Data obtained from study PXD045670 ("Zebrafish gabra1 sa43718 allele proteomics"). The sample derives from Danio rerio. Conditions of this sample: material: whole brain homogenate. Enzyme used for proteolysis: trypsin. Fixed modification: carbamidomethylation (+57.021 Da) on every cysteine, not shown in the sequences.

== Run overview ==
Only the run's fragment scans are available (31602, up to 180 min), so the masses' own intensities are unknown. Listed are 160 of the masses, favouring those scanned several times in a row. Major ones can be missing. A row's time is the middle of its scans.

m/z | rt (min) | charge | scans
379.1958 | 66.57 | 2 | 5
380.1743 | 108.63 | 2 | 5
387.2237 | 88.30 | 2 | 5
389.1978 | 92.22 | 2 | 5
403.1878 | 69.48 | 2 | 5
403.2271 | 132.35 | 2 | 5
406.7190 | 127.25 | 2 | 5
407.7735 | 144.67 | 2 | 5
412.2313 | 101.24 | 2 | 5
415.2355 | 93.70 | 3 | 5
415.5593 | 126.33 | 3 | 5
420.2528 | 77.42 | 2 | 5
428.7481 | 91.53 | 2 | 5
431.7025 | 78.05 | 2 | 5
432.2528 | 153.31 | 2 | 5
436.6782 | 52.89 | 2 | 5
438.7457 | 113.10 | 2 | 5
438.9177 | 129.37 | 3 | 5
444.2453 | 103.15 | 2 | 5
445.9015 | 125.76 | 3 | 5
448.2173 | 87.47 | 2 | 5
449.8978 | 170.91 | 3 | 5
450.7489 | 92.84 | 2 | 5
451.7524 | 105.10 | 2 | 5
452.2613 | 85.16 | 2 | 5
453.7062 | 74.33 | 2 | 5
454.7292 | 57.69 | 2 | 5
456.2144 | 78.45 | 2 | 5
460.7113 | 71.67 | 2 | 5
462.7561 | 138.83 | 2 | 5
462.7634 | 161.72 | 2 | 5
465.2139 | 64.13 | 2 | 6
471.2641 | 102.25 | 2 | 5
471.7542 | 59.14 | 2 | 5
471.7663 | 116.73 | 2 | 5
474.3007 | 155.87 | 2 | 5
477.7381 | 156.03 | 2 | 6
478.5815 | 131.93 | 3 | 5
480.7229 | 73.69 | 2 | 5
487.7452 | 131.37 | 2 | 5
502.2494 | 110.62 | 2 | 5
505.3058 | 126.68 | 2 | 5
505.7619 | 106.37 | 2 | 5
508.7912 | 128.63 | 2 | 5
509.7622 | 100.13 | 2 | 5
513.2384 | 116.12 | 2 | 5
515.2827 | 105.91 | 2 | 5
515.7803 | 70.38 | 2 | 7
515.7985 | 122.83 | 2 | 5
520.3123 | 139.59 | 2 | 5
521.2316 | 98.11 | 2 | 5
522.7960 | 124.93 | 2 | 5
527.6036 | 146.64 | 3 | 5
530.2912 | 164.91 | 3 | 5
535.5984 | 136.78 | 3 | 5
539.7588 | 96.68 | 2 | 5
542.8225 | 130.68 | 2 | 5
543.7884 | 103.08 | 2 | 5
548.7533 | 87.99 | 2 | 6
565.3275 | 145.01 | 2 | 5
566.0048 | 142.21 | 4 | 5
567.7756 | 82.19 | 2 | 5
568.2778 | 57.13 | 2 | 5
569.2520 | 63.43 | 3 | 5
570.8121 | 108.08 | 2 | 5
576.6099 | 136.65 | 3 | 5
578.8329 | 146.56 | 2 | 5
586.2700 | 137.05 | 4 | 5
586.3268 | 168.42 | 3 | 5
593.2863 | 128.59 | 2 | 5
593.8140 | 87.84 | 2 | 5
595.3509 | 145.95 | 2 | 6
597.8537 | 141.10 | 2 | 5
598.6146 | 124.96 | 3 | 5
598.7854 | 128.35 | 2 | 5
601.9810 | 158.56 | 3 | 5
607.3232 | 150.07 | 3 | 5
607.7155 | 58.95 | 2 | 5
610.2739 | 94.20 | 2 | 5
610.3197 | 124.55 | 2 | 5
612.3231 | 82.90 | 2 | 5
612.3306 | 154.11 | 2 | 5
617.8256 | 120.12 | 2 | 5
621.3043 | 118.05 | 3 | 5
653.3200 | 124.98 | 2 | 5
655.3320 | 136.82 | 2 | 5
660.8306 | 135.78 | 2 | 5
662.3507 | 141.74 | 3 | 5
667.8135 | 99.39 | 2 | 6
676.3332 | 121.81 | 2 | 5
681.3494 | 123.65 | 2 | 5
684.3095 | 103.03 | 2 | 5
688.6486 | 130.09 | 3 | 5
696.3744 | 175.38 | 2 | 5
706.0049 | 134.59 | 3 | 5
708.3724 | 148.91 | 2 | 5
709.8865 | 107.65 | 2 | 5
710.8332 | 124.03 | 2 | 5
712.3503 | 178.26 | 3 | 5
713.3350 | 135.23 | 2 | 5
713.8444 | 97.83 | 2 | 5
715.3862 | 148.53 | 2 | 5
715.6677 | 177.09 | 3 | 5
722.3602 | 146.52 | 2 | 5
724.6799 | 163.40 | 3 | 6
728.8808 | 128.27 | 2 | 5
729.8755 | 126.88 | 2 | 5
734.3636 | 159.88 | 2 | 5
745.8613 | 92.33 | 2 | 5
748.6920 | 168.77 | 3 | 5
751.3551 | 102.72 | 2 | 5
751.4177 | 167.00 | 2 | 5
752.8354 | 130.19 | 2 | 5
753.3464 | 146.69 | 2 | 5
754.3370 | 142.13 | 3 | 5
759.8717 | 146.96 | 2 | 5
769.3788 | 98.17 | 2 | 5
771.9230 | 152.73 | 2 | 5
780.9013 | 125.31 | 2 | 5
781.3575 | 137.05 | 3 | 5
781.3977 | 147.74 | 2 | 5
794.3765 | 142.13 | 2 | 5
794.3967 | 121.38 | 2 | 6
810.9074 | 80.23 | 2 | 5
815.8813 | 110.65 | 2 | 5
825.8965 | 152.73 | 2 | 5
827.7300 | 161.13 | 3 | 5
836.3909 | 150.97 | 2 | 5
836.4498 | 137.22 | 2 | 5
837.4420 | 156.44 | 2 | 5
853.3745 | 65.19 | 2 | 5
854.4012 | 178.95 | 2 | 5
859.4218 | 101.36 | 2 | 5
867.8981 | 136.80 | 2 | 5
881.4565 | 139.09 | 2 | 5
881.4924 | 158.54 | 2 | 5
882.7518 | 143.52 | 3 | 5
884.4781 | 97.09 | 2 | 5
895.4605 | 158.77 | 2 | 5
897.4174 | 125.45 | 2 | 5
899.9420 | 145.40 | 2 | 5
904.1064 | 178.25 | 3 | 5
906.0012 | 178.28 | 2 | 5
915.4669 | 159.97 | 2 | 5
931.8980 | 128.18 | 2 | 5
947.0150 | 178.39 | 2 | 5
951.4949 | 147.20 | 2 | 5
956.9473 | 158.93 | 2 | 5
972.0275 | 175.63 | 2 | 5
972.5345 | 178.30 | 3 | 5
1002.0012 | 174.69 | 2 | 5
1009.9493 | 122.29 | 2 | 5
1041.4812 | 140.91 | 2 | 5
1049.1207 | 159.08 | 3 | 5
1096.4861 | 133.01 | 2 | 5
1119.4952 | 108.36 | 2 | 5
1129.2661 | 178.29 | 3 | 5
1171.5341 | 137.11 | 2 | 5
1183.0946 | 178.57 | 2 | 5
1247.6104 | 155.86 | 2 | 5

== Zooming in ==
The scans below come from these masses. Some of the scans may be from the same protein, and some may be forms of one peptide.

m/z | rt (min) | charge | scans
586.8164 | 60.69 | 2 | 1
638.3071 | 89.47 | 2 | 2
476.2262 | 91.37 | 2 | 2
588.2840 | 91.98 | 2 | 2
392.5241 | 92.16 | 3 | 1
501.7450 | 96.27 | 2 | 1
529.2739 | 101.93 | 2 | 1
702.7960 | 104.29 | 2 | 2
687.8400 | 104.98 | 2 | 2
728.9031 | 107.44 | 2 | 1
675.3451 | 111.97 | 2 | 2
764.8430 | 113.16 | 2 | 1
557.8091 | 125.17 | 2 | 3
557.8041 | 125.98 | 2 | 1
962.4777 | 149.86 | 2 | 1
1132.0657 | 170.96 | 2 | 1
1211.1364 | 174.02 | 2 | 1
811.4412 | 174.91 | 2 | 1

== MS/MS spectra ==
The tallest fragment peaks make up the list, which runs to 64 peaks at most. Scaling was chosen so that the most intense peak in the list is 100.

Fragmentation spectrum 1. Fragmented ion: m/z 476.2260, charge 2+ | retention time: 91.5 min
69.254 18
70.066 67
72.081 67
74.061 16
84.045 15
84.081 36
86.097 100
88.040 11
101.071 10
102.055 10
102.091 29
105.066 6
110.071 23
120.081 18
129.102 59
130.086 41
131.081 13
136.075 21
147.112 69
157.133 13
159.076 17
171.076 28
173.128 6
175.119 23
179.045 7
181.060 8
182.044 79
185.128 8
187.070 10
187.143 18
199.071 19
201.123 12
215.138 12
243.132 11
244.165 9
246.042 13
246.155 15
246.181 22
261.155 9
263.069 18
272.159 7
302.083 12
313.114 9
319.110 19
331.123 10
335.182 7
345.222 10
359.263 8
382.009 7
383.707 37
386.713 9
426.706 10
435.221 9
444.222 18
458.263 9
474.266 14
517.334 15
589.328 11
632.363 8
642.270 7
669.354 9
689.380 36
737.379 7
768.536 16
Call: DM[+15.9949]GDSALVK
Confidence: high, 99%
Lower-ranked matches: none found
Protein: Neurofilament medium chain a (nefma, F1QCR7)
Assigned peaks: [(72.081, "imm. V"), (84.081, "imm. K-NH3"), (86.097, "imm. L/I"), (88.040, "a1"), (129.102, "y1-H2O"), (130.086, "y1-NH3"), (147.112, "y1"), (199.071, "b2-CH4SO"), (246.181, "y2"), (263.069, "b2"), (272.159, "internal-SAL"), (302.083, "b3-H2O"), (331.123, "internal-GDSA"), (359.263, "y3"), (444.222, "precursor-CH4SO++"), (517.334, "y5"), (632.363, "y6"), (642.270, "b7-CH4SO"), (689.380, "y7")]

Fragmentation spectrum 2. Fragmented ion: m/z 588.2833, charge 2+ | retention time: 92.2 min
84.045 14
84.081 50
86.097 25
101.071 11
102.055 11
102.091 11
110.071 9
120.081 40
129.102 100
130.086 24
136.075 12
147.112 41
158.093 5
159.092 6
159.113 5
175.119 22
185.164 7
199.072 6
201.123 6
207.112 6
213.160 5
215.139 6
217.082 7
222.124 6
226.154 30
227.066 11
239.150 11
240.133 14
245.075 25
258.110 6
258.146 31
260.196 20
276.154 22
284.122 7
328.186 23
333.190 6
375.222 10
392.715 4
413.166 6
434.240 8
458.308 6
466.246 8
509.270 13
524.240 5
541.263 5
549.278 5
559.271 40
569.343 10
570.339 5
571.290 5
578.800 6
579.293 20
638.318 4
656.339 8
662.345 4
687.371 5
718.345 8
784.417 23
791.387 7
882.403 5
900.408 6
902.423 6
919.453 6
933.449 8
Call: EDFPKPADEK
Confidence: high, 99%
Lower-ranked matches: none found
Protein: Neurofilament medium chain a (nefma, F1QCR7)
Assigned peaks: [(84.045, "imm. E-H2O"), (84.081, "imm. K-NH3"), (102.055, "a1"), (120.081, "imm. F"), (129.102, "y1-H2O"), (130.086, "y1-NH3"), (147.112, "y1"), (217.082, "a2"), (227.066, "b2-H2O"), (245.075, "b2"), (258.146, "y2-H2O"), (276.154, "y2"), (284.122, "internal-PAD"), (392.715, "y7++"), (413.166, "internal-PADE"), (466.246, "y8++"), (509.270, "internal-PKPAD"), (541.263, "y5-H2O"), (559.271, "y5"), (687.371, "y6"), (784.417, "y7"), (882.403, "b8-H2O"), (900.408, "b8")]

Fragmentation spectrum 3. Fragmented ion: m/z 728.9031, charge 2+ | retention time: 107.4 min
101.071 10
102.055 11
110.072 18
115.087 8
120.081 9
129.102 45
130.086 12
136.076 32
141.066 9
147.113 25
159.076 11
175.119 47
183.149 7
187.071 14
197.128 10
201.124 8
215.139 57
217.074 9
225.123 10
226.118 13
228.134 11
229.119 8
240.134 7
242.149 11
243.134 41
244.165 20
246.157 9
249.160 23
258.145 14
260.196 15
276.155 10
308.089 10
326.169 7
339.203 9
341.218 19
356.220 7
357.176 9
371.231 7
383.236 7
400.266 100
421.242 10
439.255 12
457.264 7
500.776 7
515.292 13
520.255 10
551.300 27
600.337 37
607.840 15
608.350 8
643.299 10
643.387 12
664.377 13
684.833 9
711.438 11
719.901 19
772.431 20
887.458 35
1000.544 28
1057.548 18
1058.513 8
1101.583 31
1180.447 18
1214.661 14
Call: ELLTLDEKDPKR
Confidence: high, 99%
Lower-ranked matches: none found
Protein: Small ribosomal subunit protein uS4 (rps9, Q6P5M3)
Assigned peaks: [(102.055, "a1"), (175.119, "y1"), (201.124, "internal-LD-CO"), (215.139, "a2"), (225.123, "b2-H2O"), (229.119, "internal-LD"), (240.134, "internal-EK-H2O"), (243.134, "b2"), (258.145, "internal-EK"), (356.220, "b3"), (383.236, "y3-NH3"), (400.266, "y3"), (439.255, "b4-H2O"), (457.264, "b4"), (500.776, "y8++"), (515.292, "y4"), (551.300, "y9++"), (607.840, "y10++"), (643.387, "y5"), (664.377, "y11++"), (719.901, "precursor-H2O++"), (772.431, "y6"), (887.458, "y7"), (1000.544, "y8"), (1057.548, "b9"), (1101.583, "y9"), (1214.661, "y10")]

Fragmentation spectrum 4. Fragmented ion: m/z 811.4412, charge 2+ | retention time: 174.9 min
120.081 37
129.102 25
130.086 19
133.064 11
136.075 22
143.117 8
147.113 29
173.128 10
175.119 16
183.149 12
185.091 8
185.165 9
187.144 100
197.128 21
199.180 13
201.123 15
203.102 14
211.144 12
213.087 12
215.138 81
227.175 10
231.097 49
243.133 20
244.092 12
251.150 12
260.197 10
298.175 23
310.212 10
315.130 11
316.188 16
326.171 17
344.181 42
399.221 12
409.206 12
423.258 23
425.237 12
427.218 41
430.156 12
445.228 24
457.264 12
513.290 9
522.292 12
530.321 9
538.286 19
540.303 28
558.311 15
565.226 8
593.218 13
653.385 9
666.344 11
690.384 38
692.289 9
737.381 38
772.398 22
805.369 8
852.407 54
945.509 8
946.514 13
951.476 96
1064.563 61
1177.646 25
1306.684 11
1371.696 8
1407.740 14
Call: TLTELIVDAQDYIK
Confidence: high, 99%
Lower-ranked matches: none found
Protein: Nucleolar transcription factor 1 isoform X1 (ubtf, A0AC58IGH3)
Assigned peaks: [(129.102, "y1-H2O"), (130.086, "y1-NH3"), (136.075, "imm. Y"), (147.113, "y1"), (187.144, "a2"), (197.128, "b2-H2O"), (199.180, "internal-LI-CO"), (203.102, "internal-TE-CO"), (213.087, "internal-TE-H2O"), (215.138, "b2"), (227.175, "internal-LI"), (231.097, "internal-TE"), (243.133, "internal-EL"), (244.092, "internal-QD"), (260.197, "y2"), (298.175, "b3-H2O"), (315.130, "internal-DAQ"), (316.188, "b3"), (326.171, "internal-LTE-H2O"), (344.181, "internal-LTE"), (399.221, "internal-IVDA"), (423.258, "y3"), (427.218, "b4-H2O"), (430.156, "internal-DAQD"), (445.228, "b4"), (457.264, "internal-LTEL"), (530.321, "a5"), (538.286, "y4"), (540.303, "b5-H2O"), (558.311, "b5"), (653.385, "b6-H2O"), (666.344, "y5"), (737.381, "y6"), (852.407, "y7"), (951.476, "y8"), (1064.563, "y9"), (1177.646, "y10"), (1306.684, "y11"), (1407.740, "y12")]

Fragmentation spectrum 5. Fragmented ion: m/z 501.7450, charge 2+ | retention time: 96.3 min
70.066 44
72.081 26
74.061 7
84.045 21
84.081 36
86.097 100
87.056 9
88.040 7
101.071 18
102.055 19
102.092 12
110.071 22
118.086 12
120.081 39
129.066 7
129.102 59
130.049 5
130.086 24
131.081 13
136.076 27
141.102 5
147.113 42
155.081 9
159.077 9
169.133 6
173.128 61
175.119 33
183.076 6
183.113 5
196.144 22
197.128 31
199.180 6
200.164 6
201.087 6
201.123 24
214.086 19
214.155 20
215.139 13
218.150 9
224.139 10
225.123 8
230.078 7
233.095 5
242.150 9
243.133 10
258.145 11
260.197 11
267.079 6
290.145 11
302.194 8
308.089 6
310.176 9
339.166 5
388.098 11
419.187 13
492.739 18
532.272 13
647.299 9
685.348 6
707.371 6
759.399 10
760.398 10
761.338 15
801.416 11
Call: QLNDIEDR
Confidence: high, 99%
Lower-ranked matches: none found
Protein: Neurofilament medium chain a (nefma, F1QCR7)
Assigned peaks: [(84.045, "imm. E-H2O"), (86.097, "imm. L/I"), (87.056, "imm. N"), (88.040, "imm. D"), (101.071, "a1"), (102.055, "imm. E"), (175.119, "y1"), (214.155, "a2"), (224.139, "b2-H2O"), (225.123, "b2-NH3"), (242.150, "b2"), (290.145, "y2"), (339.166, "b3-NH3"), (419.187, "y3"), (492.739, "precursor-H2O++"), (532.272, "y4"), (647.299, "y5"), (761.338, "y6")]

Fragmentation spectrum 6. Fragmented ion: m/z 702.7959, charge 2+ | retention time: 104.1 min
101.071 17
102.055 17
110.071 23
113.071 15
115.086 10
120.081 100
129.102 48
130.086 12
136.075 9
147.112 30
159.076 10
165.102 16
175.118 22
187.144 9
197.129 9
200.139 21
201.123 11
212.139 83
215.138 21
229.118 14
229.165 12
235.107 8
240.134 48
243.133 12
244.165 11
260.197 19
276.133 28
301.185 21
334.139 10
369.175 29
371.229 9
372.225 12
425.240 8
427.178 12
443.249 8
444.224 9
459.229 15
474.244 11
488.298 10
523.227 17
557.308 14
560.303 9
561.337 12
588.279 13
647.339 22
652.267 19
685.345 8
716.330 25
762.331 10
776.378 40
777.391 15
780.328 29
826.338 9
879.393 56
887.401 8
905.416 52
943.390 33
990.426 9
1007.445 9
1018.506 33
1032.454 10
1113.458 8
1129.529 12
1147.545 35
Call: ADFQYQESNM[+15.9949]R
Confidence: high, 99%
Lower-ranked matches: none found
Protein: Protein FAM76B (fam76b, Q6PBM7)
Assigned peaks: [(101.071, "imm. Q"), (102.055, "imm. E"), (120.081, "imm. F"), (136.075, "imm. Y"), (159.076, "a2"), (175.118, "y1"), (334.139, "b3"), (459.229, "y4-CH4SO"), (523.227, "y4"), (652.267, "y5"), (716.330, "y6-CH4SO"), (780.328, "y6"), (879.393, "y7-CH4SO"), (943.390, "y7"), (1007.445, "y8-CH4SO")]

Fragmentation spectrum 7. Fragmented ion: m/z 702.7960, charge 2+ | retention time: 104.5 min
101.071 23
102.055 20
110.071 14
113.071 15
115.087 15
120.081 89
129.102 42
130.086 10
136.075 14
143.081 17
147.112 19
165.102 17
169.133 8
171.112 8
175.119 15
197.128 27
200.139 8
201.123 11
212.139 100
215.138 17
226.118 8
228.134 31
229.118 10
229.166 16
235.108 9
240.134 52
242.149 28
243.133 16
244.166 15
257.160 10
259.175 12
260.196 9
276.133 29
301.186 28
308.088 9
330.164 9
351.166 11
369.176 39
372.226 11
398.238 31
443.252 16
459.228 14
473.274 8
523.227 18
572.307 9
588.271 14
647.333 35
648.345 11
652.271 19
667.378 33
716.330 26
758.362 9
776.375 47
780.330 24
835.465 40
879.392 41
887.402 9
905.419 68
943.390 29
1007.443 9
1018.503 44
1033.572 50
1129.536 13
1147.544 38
The same precursor as scan 6 and at about the same time. Shared peaks include that scan's y1, y4, y5, y6 and y7.
Call: ADFQYQESNM[+15.9949]R
Confidence: fairly high, 90%
Lower-ranked matches: none found
Protein: Protein FAM76B (fam76b, Q6PBM7)
Assigned peaks: [(101.071, "imm. Q"), (102.055, "imm. E"), (120.081, "imm. F"), (136.075, "imm. Y"), (175.119, "y1"), (459.228, "y4-CH4SO"), (523.227, "y4"), (588.271, "y5-CH4SO"), (652.271, "y5"), (716.330, "y6-CH4SO"), (780.330, "y6"), (879.392, "y7-CH4SO"), (943.390, "y7")]

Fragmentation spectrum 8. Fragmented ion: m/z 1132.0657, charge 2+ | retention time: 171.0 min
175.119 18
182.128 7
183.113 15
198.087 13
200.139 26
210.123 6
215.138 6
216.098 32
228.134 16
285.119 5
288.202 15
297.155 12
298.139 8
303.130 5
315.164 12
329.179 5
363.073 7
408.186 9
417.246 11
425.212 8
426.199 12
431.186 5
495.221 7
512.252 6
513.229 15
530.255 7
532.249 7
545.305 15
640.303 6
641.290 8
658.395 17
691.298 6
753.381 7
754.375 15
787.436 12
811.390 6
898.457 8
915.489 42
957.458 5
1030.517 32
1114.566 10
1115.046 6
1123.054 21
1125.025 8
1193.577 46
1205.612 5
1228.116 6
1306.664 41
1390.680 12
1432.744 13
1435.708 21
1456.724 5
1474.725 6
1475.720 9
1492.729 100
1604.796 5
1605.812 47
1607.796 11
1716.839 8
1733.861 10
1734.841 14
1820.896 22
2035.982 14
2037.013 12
Call: QVSQSQLGELYDQELQELR
Confidence: high, 99%
Lower-ranked matches: none found
Protein: Neurofilament medium chain a (nefma, F1QCR7)
Assigned peaks: [(175.119, "y1"), (198.087, "internal-SQ-H2O"), (200.139, "a2"), (210.123, "b2-H2O"), (216.098, "internal-SQ"), (228.134, "b2"), (285.119, "internal-SQS-H2O"), (288.202, "y2"), (297.155, "b3-H2O"), (298.139, "b3-NH3"), (303.130, "internal-SQS"), (315.164, "b3"), (329.179, "internal-SQL"), (417.246, "y3"), (425.212, "b4-H2O"), (426.199, "b4-NH3"), (431.186, "internal-SQSQ"), (512.252, "b5-H2O"), (513.229, "b5-NH3"), (530.255, "b5"), (545.305, "y4"), (640.303, "b6-H2O"), (641.290, "b6-NH3"), (658.395, "y5"), (753.381, "b7-H2O"), (754.375, "b7-NH3"), (787.436, "y6"), (811.390, "b8-NH3"), (898.457, "y7-NH3"), (915.489, "y7"), (957.458, "b9"), (1030.517, "y8"), (1123.054, "precursor-H2O++"), (1193.577, "y9"), (1306.664, "y10"), (1435.708, "y11"), (1474.725, "y12-H2O"), (1475.720, "y12-H2O isotope"), (1492.729, "y12"), (1605.812, "y13"), (1716.839, "y14-NH3"), (1733.861, "y14"), (1820.896, "y15"), (2035.982, "y17")]

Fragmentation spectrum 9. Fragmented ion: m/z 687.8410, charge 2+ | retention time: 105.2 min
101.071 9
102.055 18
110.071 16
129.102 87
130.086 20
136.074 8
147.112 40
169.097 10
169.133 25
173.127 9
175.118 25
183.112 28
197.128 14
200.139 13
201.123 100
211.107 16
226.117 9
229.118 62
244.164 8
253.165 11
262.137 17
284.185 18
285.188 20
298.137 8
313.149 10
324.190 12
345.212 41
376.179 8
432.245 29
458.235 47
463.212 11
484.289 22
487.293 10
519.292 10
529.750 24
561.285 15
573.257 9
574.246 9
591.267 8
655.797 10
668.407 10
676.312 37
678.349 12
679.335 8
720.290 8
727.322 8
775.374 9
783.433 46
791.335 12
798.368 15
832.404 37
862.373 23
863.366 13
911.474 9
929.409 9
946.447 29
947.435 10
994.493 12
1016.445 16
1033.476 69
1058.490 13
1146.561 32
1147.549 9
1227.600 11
Call: EVISNGVDESPTK
Confidence: high, 99%
Lower-ranked matches: none found
Protein: Neurofilament medium chain a (nefma, F1QCR7)
Assigned peaks: [(102.055, "a1"), (129.102, "y1-H2O"), (130.086, "y1-NH3"), (147.112, "y1"), (201.123, "a2"), (211.107, "b2-H2O"), (229.118, "b2"), (324.190, "b3-H2O"), (345.212, "y3"), (432.245, "y4"), (561.285, "y5"), (676.312, "y6"), (775.374, "y7"), (832.404, "y8"), (929.409, "y9-NH3"), (946.447, "y9"), (1016.445, "y10-NH3"), (1033.476, "y10"), (1146.561, "y11")]
Likely interfering peptide: IRVDIADQSNDK (2+, m/z 687.35): y2 262.137, y3 376.179, y4 463.212, b4 484.289, y5 591.267, b6 668.407, b7 783.433, b11 1227.600

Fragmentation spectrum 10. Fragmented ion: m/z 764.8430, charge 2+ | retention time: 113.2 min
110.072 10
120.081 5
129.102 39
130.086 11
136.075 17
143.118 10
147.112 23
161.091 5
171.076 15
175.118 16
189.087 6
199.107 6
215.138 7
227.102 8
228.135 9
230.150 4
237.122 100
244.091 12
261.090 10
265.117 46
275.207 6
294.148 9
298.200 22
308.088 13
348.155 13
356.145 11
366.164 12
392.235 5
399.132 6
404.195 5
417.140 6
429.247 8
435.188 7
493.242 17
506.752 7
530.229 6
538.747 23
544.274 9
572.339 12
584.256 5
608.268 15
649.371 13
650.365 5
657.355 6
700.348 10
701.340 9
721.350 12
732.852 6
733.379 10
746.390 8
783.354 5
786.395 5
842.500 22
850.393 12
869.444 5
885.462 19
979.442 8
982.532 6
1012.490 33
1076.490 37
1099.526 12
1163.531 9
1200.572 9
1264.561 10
Call: TYTSPEEIDAQM[+15.9949]K
Confidence: high, 99%
Lower-ranked matches: none found
Protein: Pdgfa associated protein 1 (pdap1b, Q7ZV53)
Assigned peaks: [(129.102, "y1-H2O"), (130.086, "y1-NH3"), (136.075, "imm. Y"), (147.112, "y1"), (161.091, "internal-TS-CO"), (171.076, "internal-TS-H2O"), (189.087, "internal-TS"), (199.107, "internal-PE-CO"), (227.102, "internal-PE"), (230.150, "y2-CH4SO"), (237.122, "a2"), (265.117, "b2"), (294.148, "y2"), (348.155, "b3-H2O"), (356.145, "internal-PEE"), (366.164, "b3"), (404.195, "y3-H2O"), (435.188, "b4-H2O"), (493.242, "y4"), (506.752, "y9-CH4SO++"), (530.229, "y9-NH3++"), (538.747, "y9++"), (584.256, "internal-PEEID"), (608.268, "y5"), (657.355, "y6-CH4SO"), (721.350, "y6"), (786.395, "y7-CH4SO"), (850.393, "y7"), (979.442, "y8"), (1012.490, "y9-CH4SO"), (1076.490, "y9"), (1099.526, "y10-CH4SO"), (1200.572, "y11-CH4SO"), (1264.561, "y11")]

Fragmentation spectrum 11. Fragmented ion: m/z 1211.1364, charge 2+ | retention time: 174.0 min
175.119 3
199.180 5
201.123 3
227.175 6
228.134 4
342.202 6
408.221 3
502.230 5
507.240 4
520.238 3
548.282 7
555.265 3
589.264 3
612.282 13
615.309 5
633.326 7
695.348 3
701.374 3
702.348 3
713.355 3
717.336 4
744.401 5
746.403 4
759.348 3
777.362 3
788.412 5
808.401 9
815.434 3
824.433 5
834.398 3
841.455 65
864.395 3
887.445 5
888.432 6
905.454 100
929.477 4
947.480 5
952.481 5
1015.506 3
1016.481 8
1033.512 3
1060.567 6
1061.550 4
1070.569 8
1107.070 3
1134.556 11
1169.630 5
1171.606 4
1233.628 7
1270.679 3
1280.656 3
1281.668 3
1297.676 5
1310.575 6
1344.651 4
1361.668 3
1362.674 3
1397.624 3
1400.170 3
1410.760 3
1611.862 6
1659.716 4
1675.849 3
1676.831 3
Call: LLDFGSLSNLQVTQPPVGM[+15.9949]NFK
Confidence: fairly high, 90%
Lower-ranked matches: none found
Protein: Small ribosomal subunit protein eS17 (zgc:114188, Q5BJA1)
Assigned peaks: [(199.180, "a2"), (201.123, "internal-SL"), (227.175, "b2"), (228.134, "internal-NL"), (342.202, "b3"), (408.221, "y3"), (548.282, "y5-CH4SO"), (555.265, "y4"), (612.282, "y5"), (615.309, "b6-H2O"), (633.326, "b6"), (744.401, "y7-CH4SO"), (746.403, "b7"), (808.401, "y7"), (815.434, "b8-H2O"), (841.455, "y8-CH4SO"), (888.432, "y8-NH3"), (905.454, "y8"), (929.477, "b9-H2O"), (947.480, "b9"), (1016.481, "y9-NH3"), (1033.512, "y9"), (1060.567, "b10"), (1134.556, "y10"), (1169.630, "y11-CH4SO"), (1171.606, "b11-NH3"), (1233.628, "y11"), (1270.679, "b12-NH3"), (1344.651, "y12-NH3"), (1361.668, "y12"), (1362.674, "y12 isotope"), (1675.849, "y15")]

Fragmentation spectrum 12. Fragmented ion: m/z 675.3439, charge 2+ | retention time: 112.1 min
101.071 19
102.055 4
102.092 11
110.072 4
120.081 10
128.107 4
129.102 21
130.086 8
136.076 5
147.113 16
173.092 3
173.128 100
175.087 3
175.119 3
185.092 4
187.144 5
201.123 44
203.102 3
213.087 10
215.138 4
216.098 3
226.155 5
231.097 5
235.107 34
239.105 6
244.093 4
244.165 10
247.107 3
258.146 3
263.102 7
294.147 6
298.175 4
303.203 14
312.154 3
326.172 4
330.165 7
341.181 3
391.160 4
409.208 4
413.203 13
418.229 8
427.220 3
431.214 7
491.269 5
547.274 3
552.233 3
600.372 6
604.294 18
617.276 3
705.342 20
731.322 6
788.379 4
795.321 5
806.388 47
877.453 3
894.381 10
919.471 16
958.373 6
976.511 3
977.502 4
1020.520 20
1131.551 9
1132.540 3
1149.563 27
Call: TVETITTGEDGVK
Confidence: high, 99%
Lower-ranked matches: none found
Protein: Neurofilament medium chain a (nefma, F1QCR7)
Assigned peaks: [(102.055, "imm. E"), (129.102, "y1-H2O"), (130.086, "y1-NH3"), (147.113, "y1"), (173.128, "a2"), (185.092, "internal-TT-H2O"), (187.144, "internal-TI-CO"), (201.123, "b2"), (203.102, "internal-TT"), (213.087, "internal-ET-H2O"), (215.138, "internal-TI"), (231.097, "internal-ET"), (303.203, "y3"), (312.154, "b3-H2O"), (330.165, "b3"), (413.203, "b4-H2O"), (418.229, "y4"), (431.214, "b4"), (547.274, "y5"), (604.294, "y6"), (705.342, "y7"), (788.379, "y8-H2O"), (806.388, "y8"), (919.471, "y9"), (1020.520, "y10"), (1131.551, "y11-H2O"), (1132.540, "y11-NH3"), (1149.563, "y11")]

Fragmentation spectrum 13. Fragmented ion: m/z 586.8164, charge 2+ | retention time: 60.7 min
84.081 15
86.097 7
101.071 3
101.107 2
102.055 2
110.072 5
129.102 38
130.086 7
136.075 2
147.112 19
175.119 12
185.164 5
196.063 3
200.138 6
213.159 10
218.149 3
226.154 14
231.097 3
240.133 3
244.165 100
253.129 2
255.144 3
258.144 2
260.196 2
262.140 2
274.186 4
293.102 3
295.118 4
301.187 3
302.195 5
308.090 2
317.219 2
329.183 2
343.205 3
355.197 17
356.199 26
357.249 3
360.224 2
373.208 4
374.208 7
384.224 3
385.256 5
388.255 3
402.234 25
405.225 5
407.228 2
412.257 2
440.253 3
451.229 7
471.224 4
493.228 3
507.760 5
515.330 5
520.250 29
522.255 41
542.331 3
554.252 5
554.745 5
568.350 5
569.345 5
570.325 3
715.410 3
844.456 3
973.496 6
Call: AKEEAAAAAAAAK
Confidence: fairly high, 90%
Lower-ranked matches: none found
Protein: Pdgfa associated protein 1 (pdap1b, Q7ZV53)
Assigned peaks: [(84.081, "imm. K-NH3"), (101.107, "imm. K"), (102.055, "imm. E"), (129.102, "y1-H2O"), (130.086, "y1-NH3"), (147.112, "y1"), (200.138, "b2"), (218.149, "y2"), (301.187, "a3"), (329.183, "b3"), (360.224, "y4"), (715.410, "y9"), (844.456, "y10"), (973.496, "y11")]

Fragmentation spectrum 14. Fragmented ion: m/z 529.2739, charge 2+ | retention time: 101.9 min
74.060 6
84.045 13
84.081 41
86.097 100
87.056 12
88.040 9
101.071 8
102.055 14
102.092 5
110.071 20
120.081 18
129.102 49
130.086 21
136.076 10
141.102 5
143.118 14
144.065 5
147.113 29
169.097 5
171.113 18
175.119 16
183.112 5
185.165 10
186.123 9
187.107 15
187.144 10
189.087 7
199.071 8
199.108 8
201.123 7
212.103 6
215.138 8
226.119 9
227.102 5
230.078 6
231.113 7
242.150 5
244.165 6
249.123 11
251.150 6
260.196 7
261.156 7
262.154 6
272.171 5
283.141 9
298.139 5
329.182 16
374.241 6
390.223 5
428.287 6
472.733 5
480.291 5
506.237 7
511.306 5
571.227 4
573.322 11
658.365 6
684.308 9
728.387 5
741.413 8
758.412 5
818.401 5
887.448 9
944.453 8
Call: LGNDFHINK
Confidence: high, 99%
Lower-ranked matches: none found
Protein: a variant or close relative of Small ribosomal subunit protein eS17 (zgc:114188, Q5BJA1)
Assigned peaks: [(84.081, "imm. K-NH3"), (86.097, "imm. L/I"), (87.056, "imm. N"), (88.040, "imm. D"), (110.071, "imm. H"), (120.081, "imm. F"), (129.102, "y1-H2O"), (130.086, "y1-NH3"), (143.118, "a2"), (147.113, "y1"), (171.113, "b2"), (261.156, "y2"), (374.241, "y3"), (472.733, "y8++"), (658.365, "y5"), (684.308, "b6"), (944.453, "y8")]

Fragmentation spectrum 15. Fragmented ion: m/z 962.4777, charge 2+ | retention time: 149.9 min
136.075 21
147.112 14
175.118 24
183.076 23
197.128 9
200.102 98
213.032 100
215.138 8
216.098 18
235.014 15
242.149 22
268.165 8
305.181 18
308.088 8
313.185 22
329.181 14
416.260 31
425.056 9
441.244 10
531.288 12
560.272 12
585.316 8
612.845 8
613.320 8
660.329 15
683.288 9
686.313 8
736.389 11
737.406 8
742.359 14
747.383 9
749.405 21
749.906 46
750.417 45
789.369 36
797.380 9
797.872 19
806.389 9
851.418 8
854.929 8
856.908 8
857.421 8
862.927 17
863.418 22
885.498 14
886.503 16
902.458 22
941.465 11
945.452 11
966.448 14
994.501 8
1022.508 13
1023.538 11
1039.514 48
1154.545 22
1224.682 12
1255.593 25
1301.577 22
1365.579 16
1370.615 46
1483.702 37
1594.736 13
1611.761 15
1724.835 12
Call: AQIQLDTDHIEEDIQR
Confidence: high, 99%
Lower-ranked matches: none found
Protein: Neurofilament medium chain a (nefma, F1QCR7)
Assigned peaks: [(175.118, "y1"), (183.076, "b2-NH3"), (200.102, "b2"), (242.149, "internal-QI"), (313.185, "b3"), (416.260, "y3"), (441.244, "b4"), (531.288, "y4"), (660.329, "y5"), (742.359, "y12++"), (789.369, "y6"), (797.380, "y13-H2O++"), (797.872, "y13-NH3++"), (806.389, "y13++"), (862.927, "y14++"), (902.458, "y7"), (1039.514, "y8"), (1154.545, "y9"), (1255.593, "y10"), (1370.615, "y11"), (1483.702, "y12"), (1594.736, "y13-NH3"), (1611.761, "y13"), (1724.835, "y14")]

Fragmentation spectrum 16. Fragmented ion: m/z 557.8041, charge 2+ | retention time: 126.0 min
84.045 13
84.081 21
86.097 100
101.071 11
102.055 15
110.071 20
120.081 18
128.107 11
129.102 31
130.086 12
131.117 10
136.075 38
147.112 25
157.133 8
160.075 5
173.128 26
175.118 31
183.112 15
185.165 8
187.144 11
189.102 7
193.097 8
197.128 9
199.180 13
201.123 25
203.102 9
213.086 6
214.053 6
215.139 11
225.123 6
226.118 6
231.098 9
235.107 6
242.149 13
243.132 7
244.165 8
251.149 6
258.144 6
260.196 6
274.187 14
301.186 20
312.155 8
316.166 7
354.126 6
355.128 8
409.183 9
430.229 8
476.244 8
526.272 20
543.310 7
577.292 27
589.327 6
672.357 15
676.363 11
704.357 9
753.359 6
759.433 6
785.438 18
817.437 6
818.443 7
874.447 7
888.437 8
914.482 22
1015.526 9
Call: VTEIELEGPK
Confidence: high, 99%
Lower-ranked matches: none found
Protein: Pdgfa associated protein 1 (pdap1b, Q7ZV53)
Assigned peaks: [(84.045, "imm. E-H2O"), (84.081, "imm. K-NH3"), (86.097, "imm. L/I"), (102.055, "imm. E"), (129.102, "y1-H2O"), (130.086, "y1-NH3"), (147.112, "y1"), (173.128, "a2"), (183.112, "b2-H2O"), (201.123, "b2"), (244.165, "y2"), (301.186, "y3"), (312.155, "b3-H2O"), (430.229, "y4"), (543.310, "y5"), (672.357, "y6"), (785.438, "y7"), (914.482, "y8"), (1015.526, "y9")]

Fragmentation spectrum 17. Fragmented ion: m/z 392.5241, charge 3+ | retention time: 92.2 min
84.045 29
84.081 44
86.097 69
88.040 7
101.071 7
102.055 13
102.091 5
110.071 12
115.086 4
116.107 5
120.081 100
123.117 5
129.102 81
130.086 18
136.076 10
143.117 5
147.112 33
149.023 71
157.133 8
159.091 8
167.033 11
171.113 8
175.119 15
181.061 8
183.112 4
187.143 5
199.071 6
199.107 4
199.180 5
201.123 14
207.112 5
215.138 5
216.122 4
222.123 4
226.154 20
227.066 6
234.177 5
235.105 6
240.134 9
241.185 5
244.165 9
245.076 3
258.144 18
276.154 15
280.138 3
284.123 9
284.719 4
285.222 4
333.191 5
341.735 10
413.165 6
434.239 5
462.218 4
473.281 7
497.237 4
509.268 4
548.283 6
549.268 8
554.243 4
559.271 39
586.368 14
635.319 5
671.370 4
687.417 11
Same neutral mass as scan 2, in a different charge state and at about the same time. The peaks in common include scan 2's b2, y1, y2 and y5.
Call: EDFPKPADEK
Confidence: high, 99%
Lower-ranked matches: none found
Protein: Neurofilament medium chain a (nefma, F1QCR7)
Assigned peaks: [(84.045, "imm. E-H2O"), (84.081, "imm. K-NH3"), (88.040, "imm. D"), (102.055, "a1"), (120.081, "imm. F"), (129.102, "y1-H2O"), (130.086, "y1-NH3"), (147.112, "y1"), (227.066, "b2-H2O"), (245.076, "b2"), (258.144, "y2-H2O"), (276.154, "y2"), (280.138, "y5++"), (284.123, "internal-PAD"), (413.165, "internal-PADE"), (462.218, "y4"), (509.268, "internal-PKPAD"), (559.271, "y5")]

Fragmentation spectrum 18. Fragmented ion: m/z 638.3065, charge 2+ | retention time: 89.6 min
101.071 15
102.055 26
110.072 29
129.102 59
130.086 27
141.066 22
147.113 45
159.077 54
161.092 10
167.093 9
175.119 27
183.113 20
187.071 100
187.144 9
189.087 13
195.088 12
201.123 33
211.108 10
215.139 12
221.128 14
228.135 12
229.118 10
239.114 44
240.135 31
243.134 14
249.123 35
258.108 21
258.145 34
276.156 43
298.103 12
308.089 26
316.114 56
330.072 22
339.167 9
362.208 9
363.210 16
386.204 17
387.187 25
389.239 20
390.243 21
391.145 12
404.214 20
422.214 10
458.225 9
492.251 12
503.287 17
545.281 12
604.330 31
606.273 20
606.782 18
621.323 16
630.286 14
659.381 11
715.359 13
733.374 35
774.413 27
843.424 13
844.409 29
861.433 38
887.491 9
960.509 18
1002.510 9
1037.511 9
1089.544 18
Call: GEEVQETVQEK
Confidence: high, 99%
Lower-ranked matches: none found
Protein: Neurofilament medium chain a (nefma, F1QCR7)
Assigned peaks: [(101.071, "imm. Q"), (102.055, "imm. E"), (129.102, "y1-H2O"), (130.086, "y1-NH3"), (147.113, "y1"), (159.077, "a2"), (183.113, "internal-TV-H2O"), (187.071, "b2"), (201.123, "internal-TV"), (211.108, "internal-EV-H2O"), (228.135, "internal-VQ"), (229.118, "internal-EV"), (258.108, "internal-QE"), (258.145, "y2-H2O"), (276.156, "y2"), (298.103, "b3-H2O"), (316.114, "b3"), (386.204, "y3-H2O"), (387.187, "y3-NH3"), (404.214, "y3"), (422.214, "y7-H2O++"), (458.225, "internal-VQET"), (503.287, "y4"), (545.281, "y9++"), (604.330, "y5"), (715.359, "y6-H2O"), (733.374, "y6"), (843.424, "y7-H2O"), (844.409, "y7-NH3"), (861.433, "y7"), (960.509, "y8"), (1089.544, "y9")]

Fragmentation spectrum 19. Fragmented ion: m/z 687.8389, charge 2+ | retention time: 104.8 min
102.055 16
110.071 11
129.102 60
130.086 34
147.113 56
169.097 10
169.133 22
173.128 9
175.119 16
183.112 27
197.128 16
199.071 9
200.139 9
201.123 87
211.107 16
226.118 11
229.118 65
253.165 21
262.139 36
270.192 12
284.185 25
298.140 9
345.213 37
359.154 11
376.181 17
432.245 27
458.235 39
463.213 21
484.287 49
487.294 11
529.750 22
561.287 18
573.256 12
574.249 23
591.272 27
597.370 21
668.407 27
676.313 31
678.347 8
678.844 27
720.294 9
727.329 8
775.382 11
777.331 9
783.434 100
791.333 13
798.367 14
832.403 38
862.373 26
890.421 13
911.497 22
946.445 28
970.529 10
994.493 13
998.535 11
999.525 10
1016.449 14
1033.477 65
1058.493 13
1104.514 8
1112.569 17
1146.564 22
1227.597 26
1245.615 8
Same precursor as scan 9 and at about the same time. Shared peaks include that scan's y4, y5, y6, y7, y8, y9, y10 and y11.
Call: EVISNGVDESPTK
Confidence: high, 99%
Lower-ranked matches: none found
Protein: Neurofilament medium chain a (nefma, F1QCR7)
Assigned peaks: [(102.055, "a1"), (129.102, "y1-H2O"), (130.086, "y1-NH3"), (147.113, "y1"), (201.123, "a2"), (211.107, "b2-H2O"), (229.118, "b2"), (345.213, "y3"), (432.245, "y4"), (561.287, "y5"), (676.313, "y6"), (775.382, "y7"), (832.403, "y8"), (946.445, "y9"), (1016.449, "y10-NH3"), (1033.477, "y10"), (1146.564, "y11")]
Likely interfering peptide: IRVDIADQSNDK (2+, m/z 687.35): y2 262.139, b2 270.192, y3 376.181, y4 463.213, b4 484.287, y5 591.272, b5 597.370, b6 668.407, y7 777.331, b7 783.434, y8 890.421, b8 911.497, y10 1104.514, b10 1112.569, b11 1227.597

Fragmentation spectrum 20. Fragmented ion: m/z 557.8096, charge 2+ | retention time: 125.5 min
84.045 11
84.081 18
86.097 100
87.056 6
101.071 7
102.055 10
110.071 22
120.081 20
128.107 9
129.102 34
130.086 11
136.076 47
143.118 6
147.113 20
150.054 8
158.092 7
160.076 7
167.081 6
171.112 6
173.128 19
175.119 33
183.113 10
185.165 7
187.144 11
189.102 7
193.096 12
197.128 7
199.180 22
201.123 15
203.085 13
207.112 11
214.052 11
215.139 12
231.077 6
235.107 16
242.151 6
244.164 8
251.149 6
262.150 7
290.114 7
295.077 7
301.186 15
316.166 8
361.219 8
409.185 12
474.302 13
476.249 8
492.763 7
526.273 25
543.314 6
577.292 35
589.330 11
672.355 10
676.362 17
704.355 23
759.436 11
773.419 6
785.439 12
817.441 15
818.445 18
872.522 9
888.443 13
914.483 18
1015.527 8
Same precursor as scan 16 and at about the same time. Shared peaks include scan 16's y1, y2, y3, y5, y6, y7, y8 and y9.
Call: VTEIELEGPK
Confidence: fairly high, 90%
Lower-ranked matches: none found
Protein: Pdgfa associated protein 1 (pdap1b, Q7ZV53)
Assigned peaks: [(84.045, "imm. E-H2O"), (84.081, "imm. K-NH3"), (86.097, "imm. L/I"), (102.055, "imm. E"), (129.102, "y1-H2O"), (130.086, "y1-NH3"), (147.113, "y1"), (173.128, "a2"), (183.113, "b2-H2O"), (201.123, "b2"), (244.164, "y2"), (301.186, "y3"), (543.314, "y5"), (672.355, "y6"), (785.439, "y7"), (914.483, "y8"), (1015.527, "y9")]

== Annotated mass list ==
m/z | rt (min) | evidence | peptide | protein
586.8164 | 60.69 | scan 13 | AKEEAAAAAAAAK | pdap1b
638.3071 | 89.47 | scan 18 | GEEVQETVQEK | nefma
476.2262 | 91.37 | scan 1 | DM[+15.9949]GDSALVK | nefma
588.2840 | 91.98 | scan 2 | EDFPKPADEK | nefma
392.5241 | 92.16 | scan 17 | EDFPKPADEK | nefma
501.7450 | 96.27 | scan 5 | QLNDIEDR | nefma
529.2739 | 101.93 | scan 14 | LGNDFHINK | a variant or close relative of Small ribosomal subunit protein eS17 (Q5BJA1)
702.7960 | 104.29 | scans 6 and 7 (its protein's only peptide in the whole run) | ADFQYQESNM[+15.9949]R | fam76b (rests on one peptide)
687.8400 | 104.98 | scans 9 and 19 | EVISNGVDESPTK | nefma
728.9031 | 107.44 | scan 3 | ELLTLDEKDPKR | rps9
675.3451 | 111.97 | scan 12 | TVETITTGEDGVK | nefma
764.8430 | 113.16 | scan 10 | TYTSPEEIDAQM[+15.9949]K | pdap1b
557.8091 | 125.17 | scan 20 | VTEIELEGPK | pdap1b
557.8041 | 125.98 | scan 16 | VTEIELEGPK | pdap1b
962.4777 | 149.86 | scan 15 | AQIQLDTDHIEEDIQR | nefma
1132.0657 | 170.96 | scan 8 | QVSQSQLGELYDQELQELR | nefma
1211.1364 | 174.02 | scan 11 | LLDFGSLSNLQVTQPPVGM[+15.9949]NFK | Small ribosomal subunit protein eS17 (Q5BJA1)
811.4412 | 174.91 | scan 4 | TLTELIVDAQDYIK | ubtf

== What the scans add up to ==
- Scans 1, 2, 5, 8, 9, 12, 15, 17, 18 and 19: 8 peptides of Neurofilament medium chain a (nefma, F1QCR7). These scans cover residues 123-141, 152-167, 192-200, 327-334, 728-737, 774-786, 798-810 and 822-832 of its 849 residues.
- Scans 10, 13, 16 and 20: 3 peptides of Pdgfa associated protein 1 (pdap1b, Q7ZV53). These scans cover residues 16-28, 91-100 and 158-170 of its 178 residues.
- Scans 11 and 14: 2 peptides of Small ribosomal subunit protein eS17 (zgc:114188, Q5BJA1) or of its close relatives.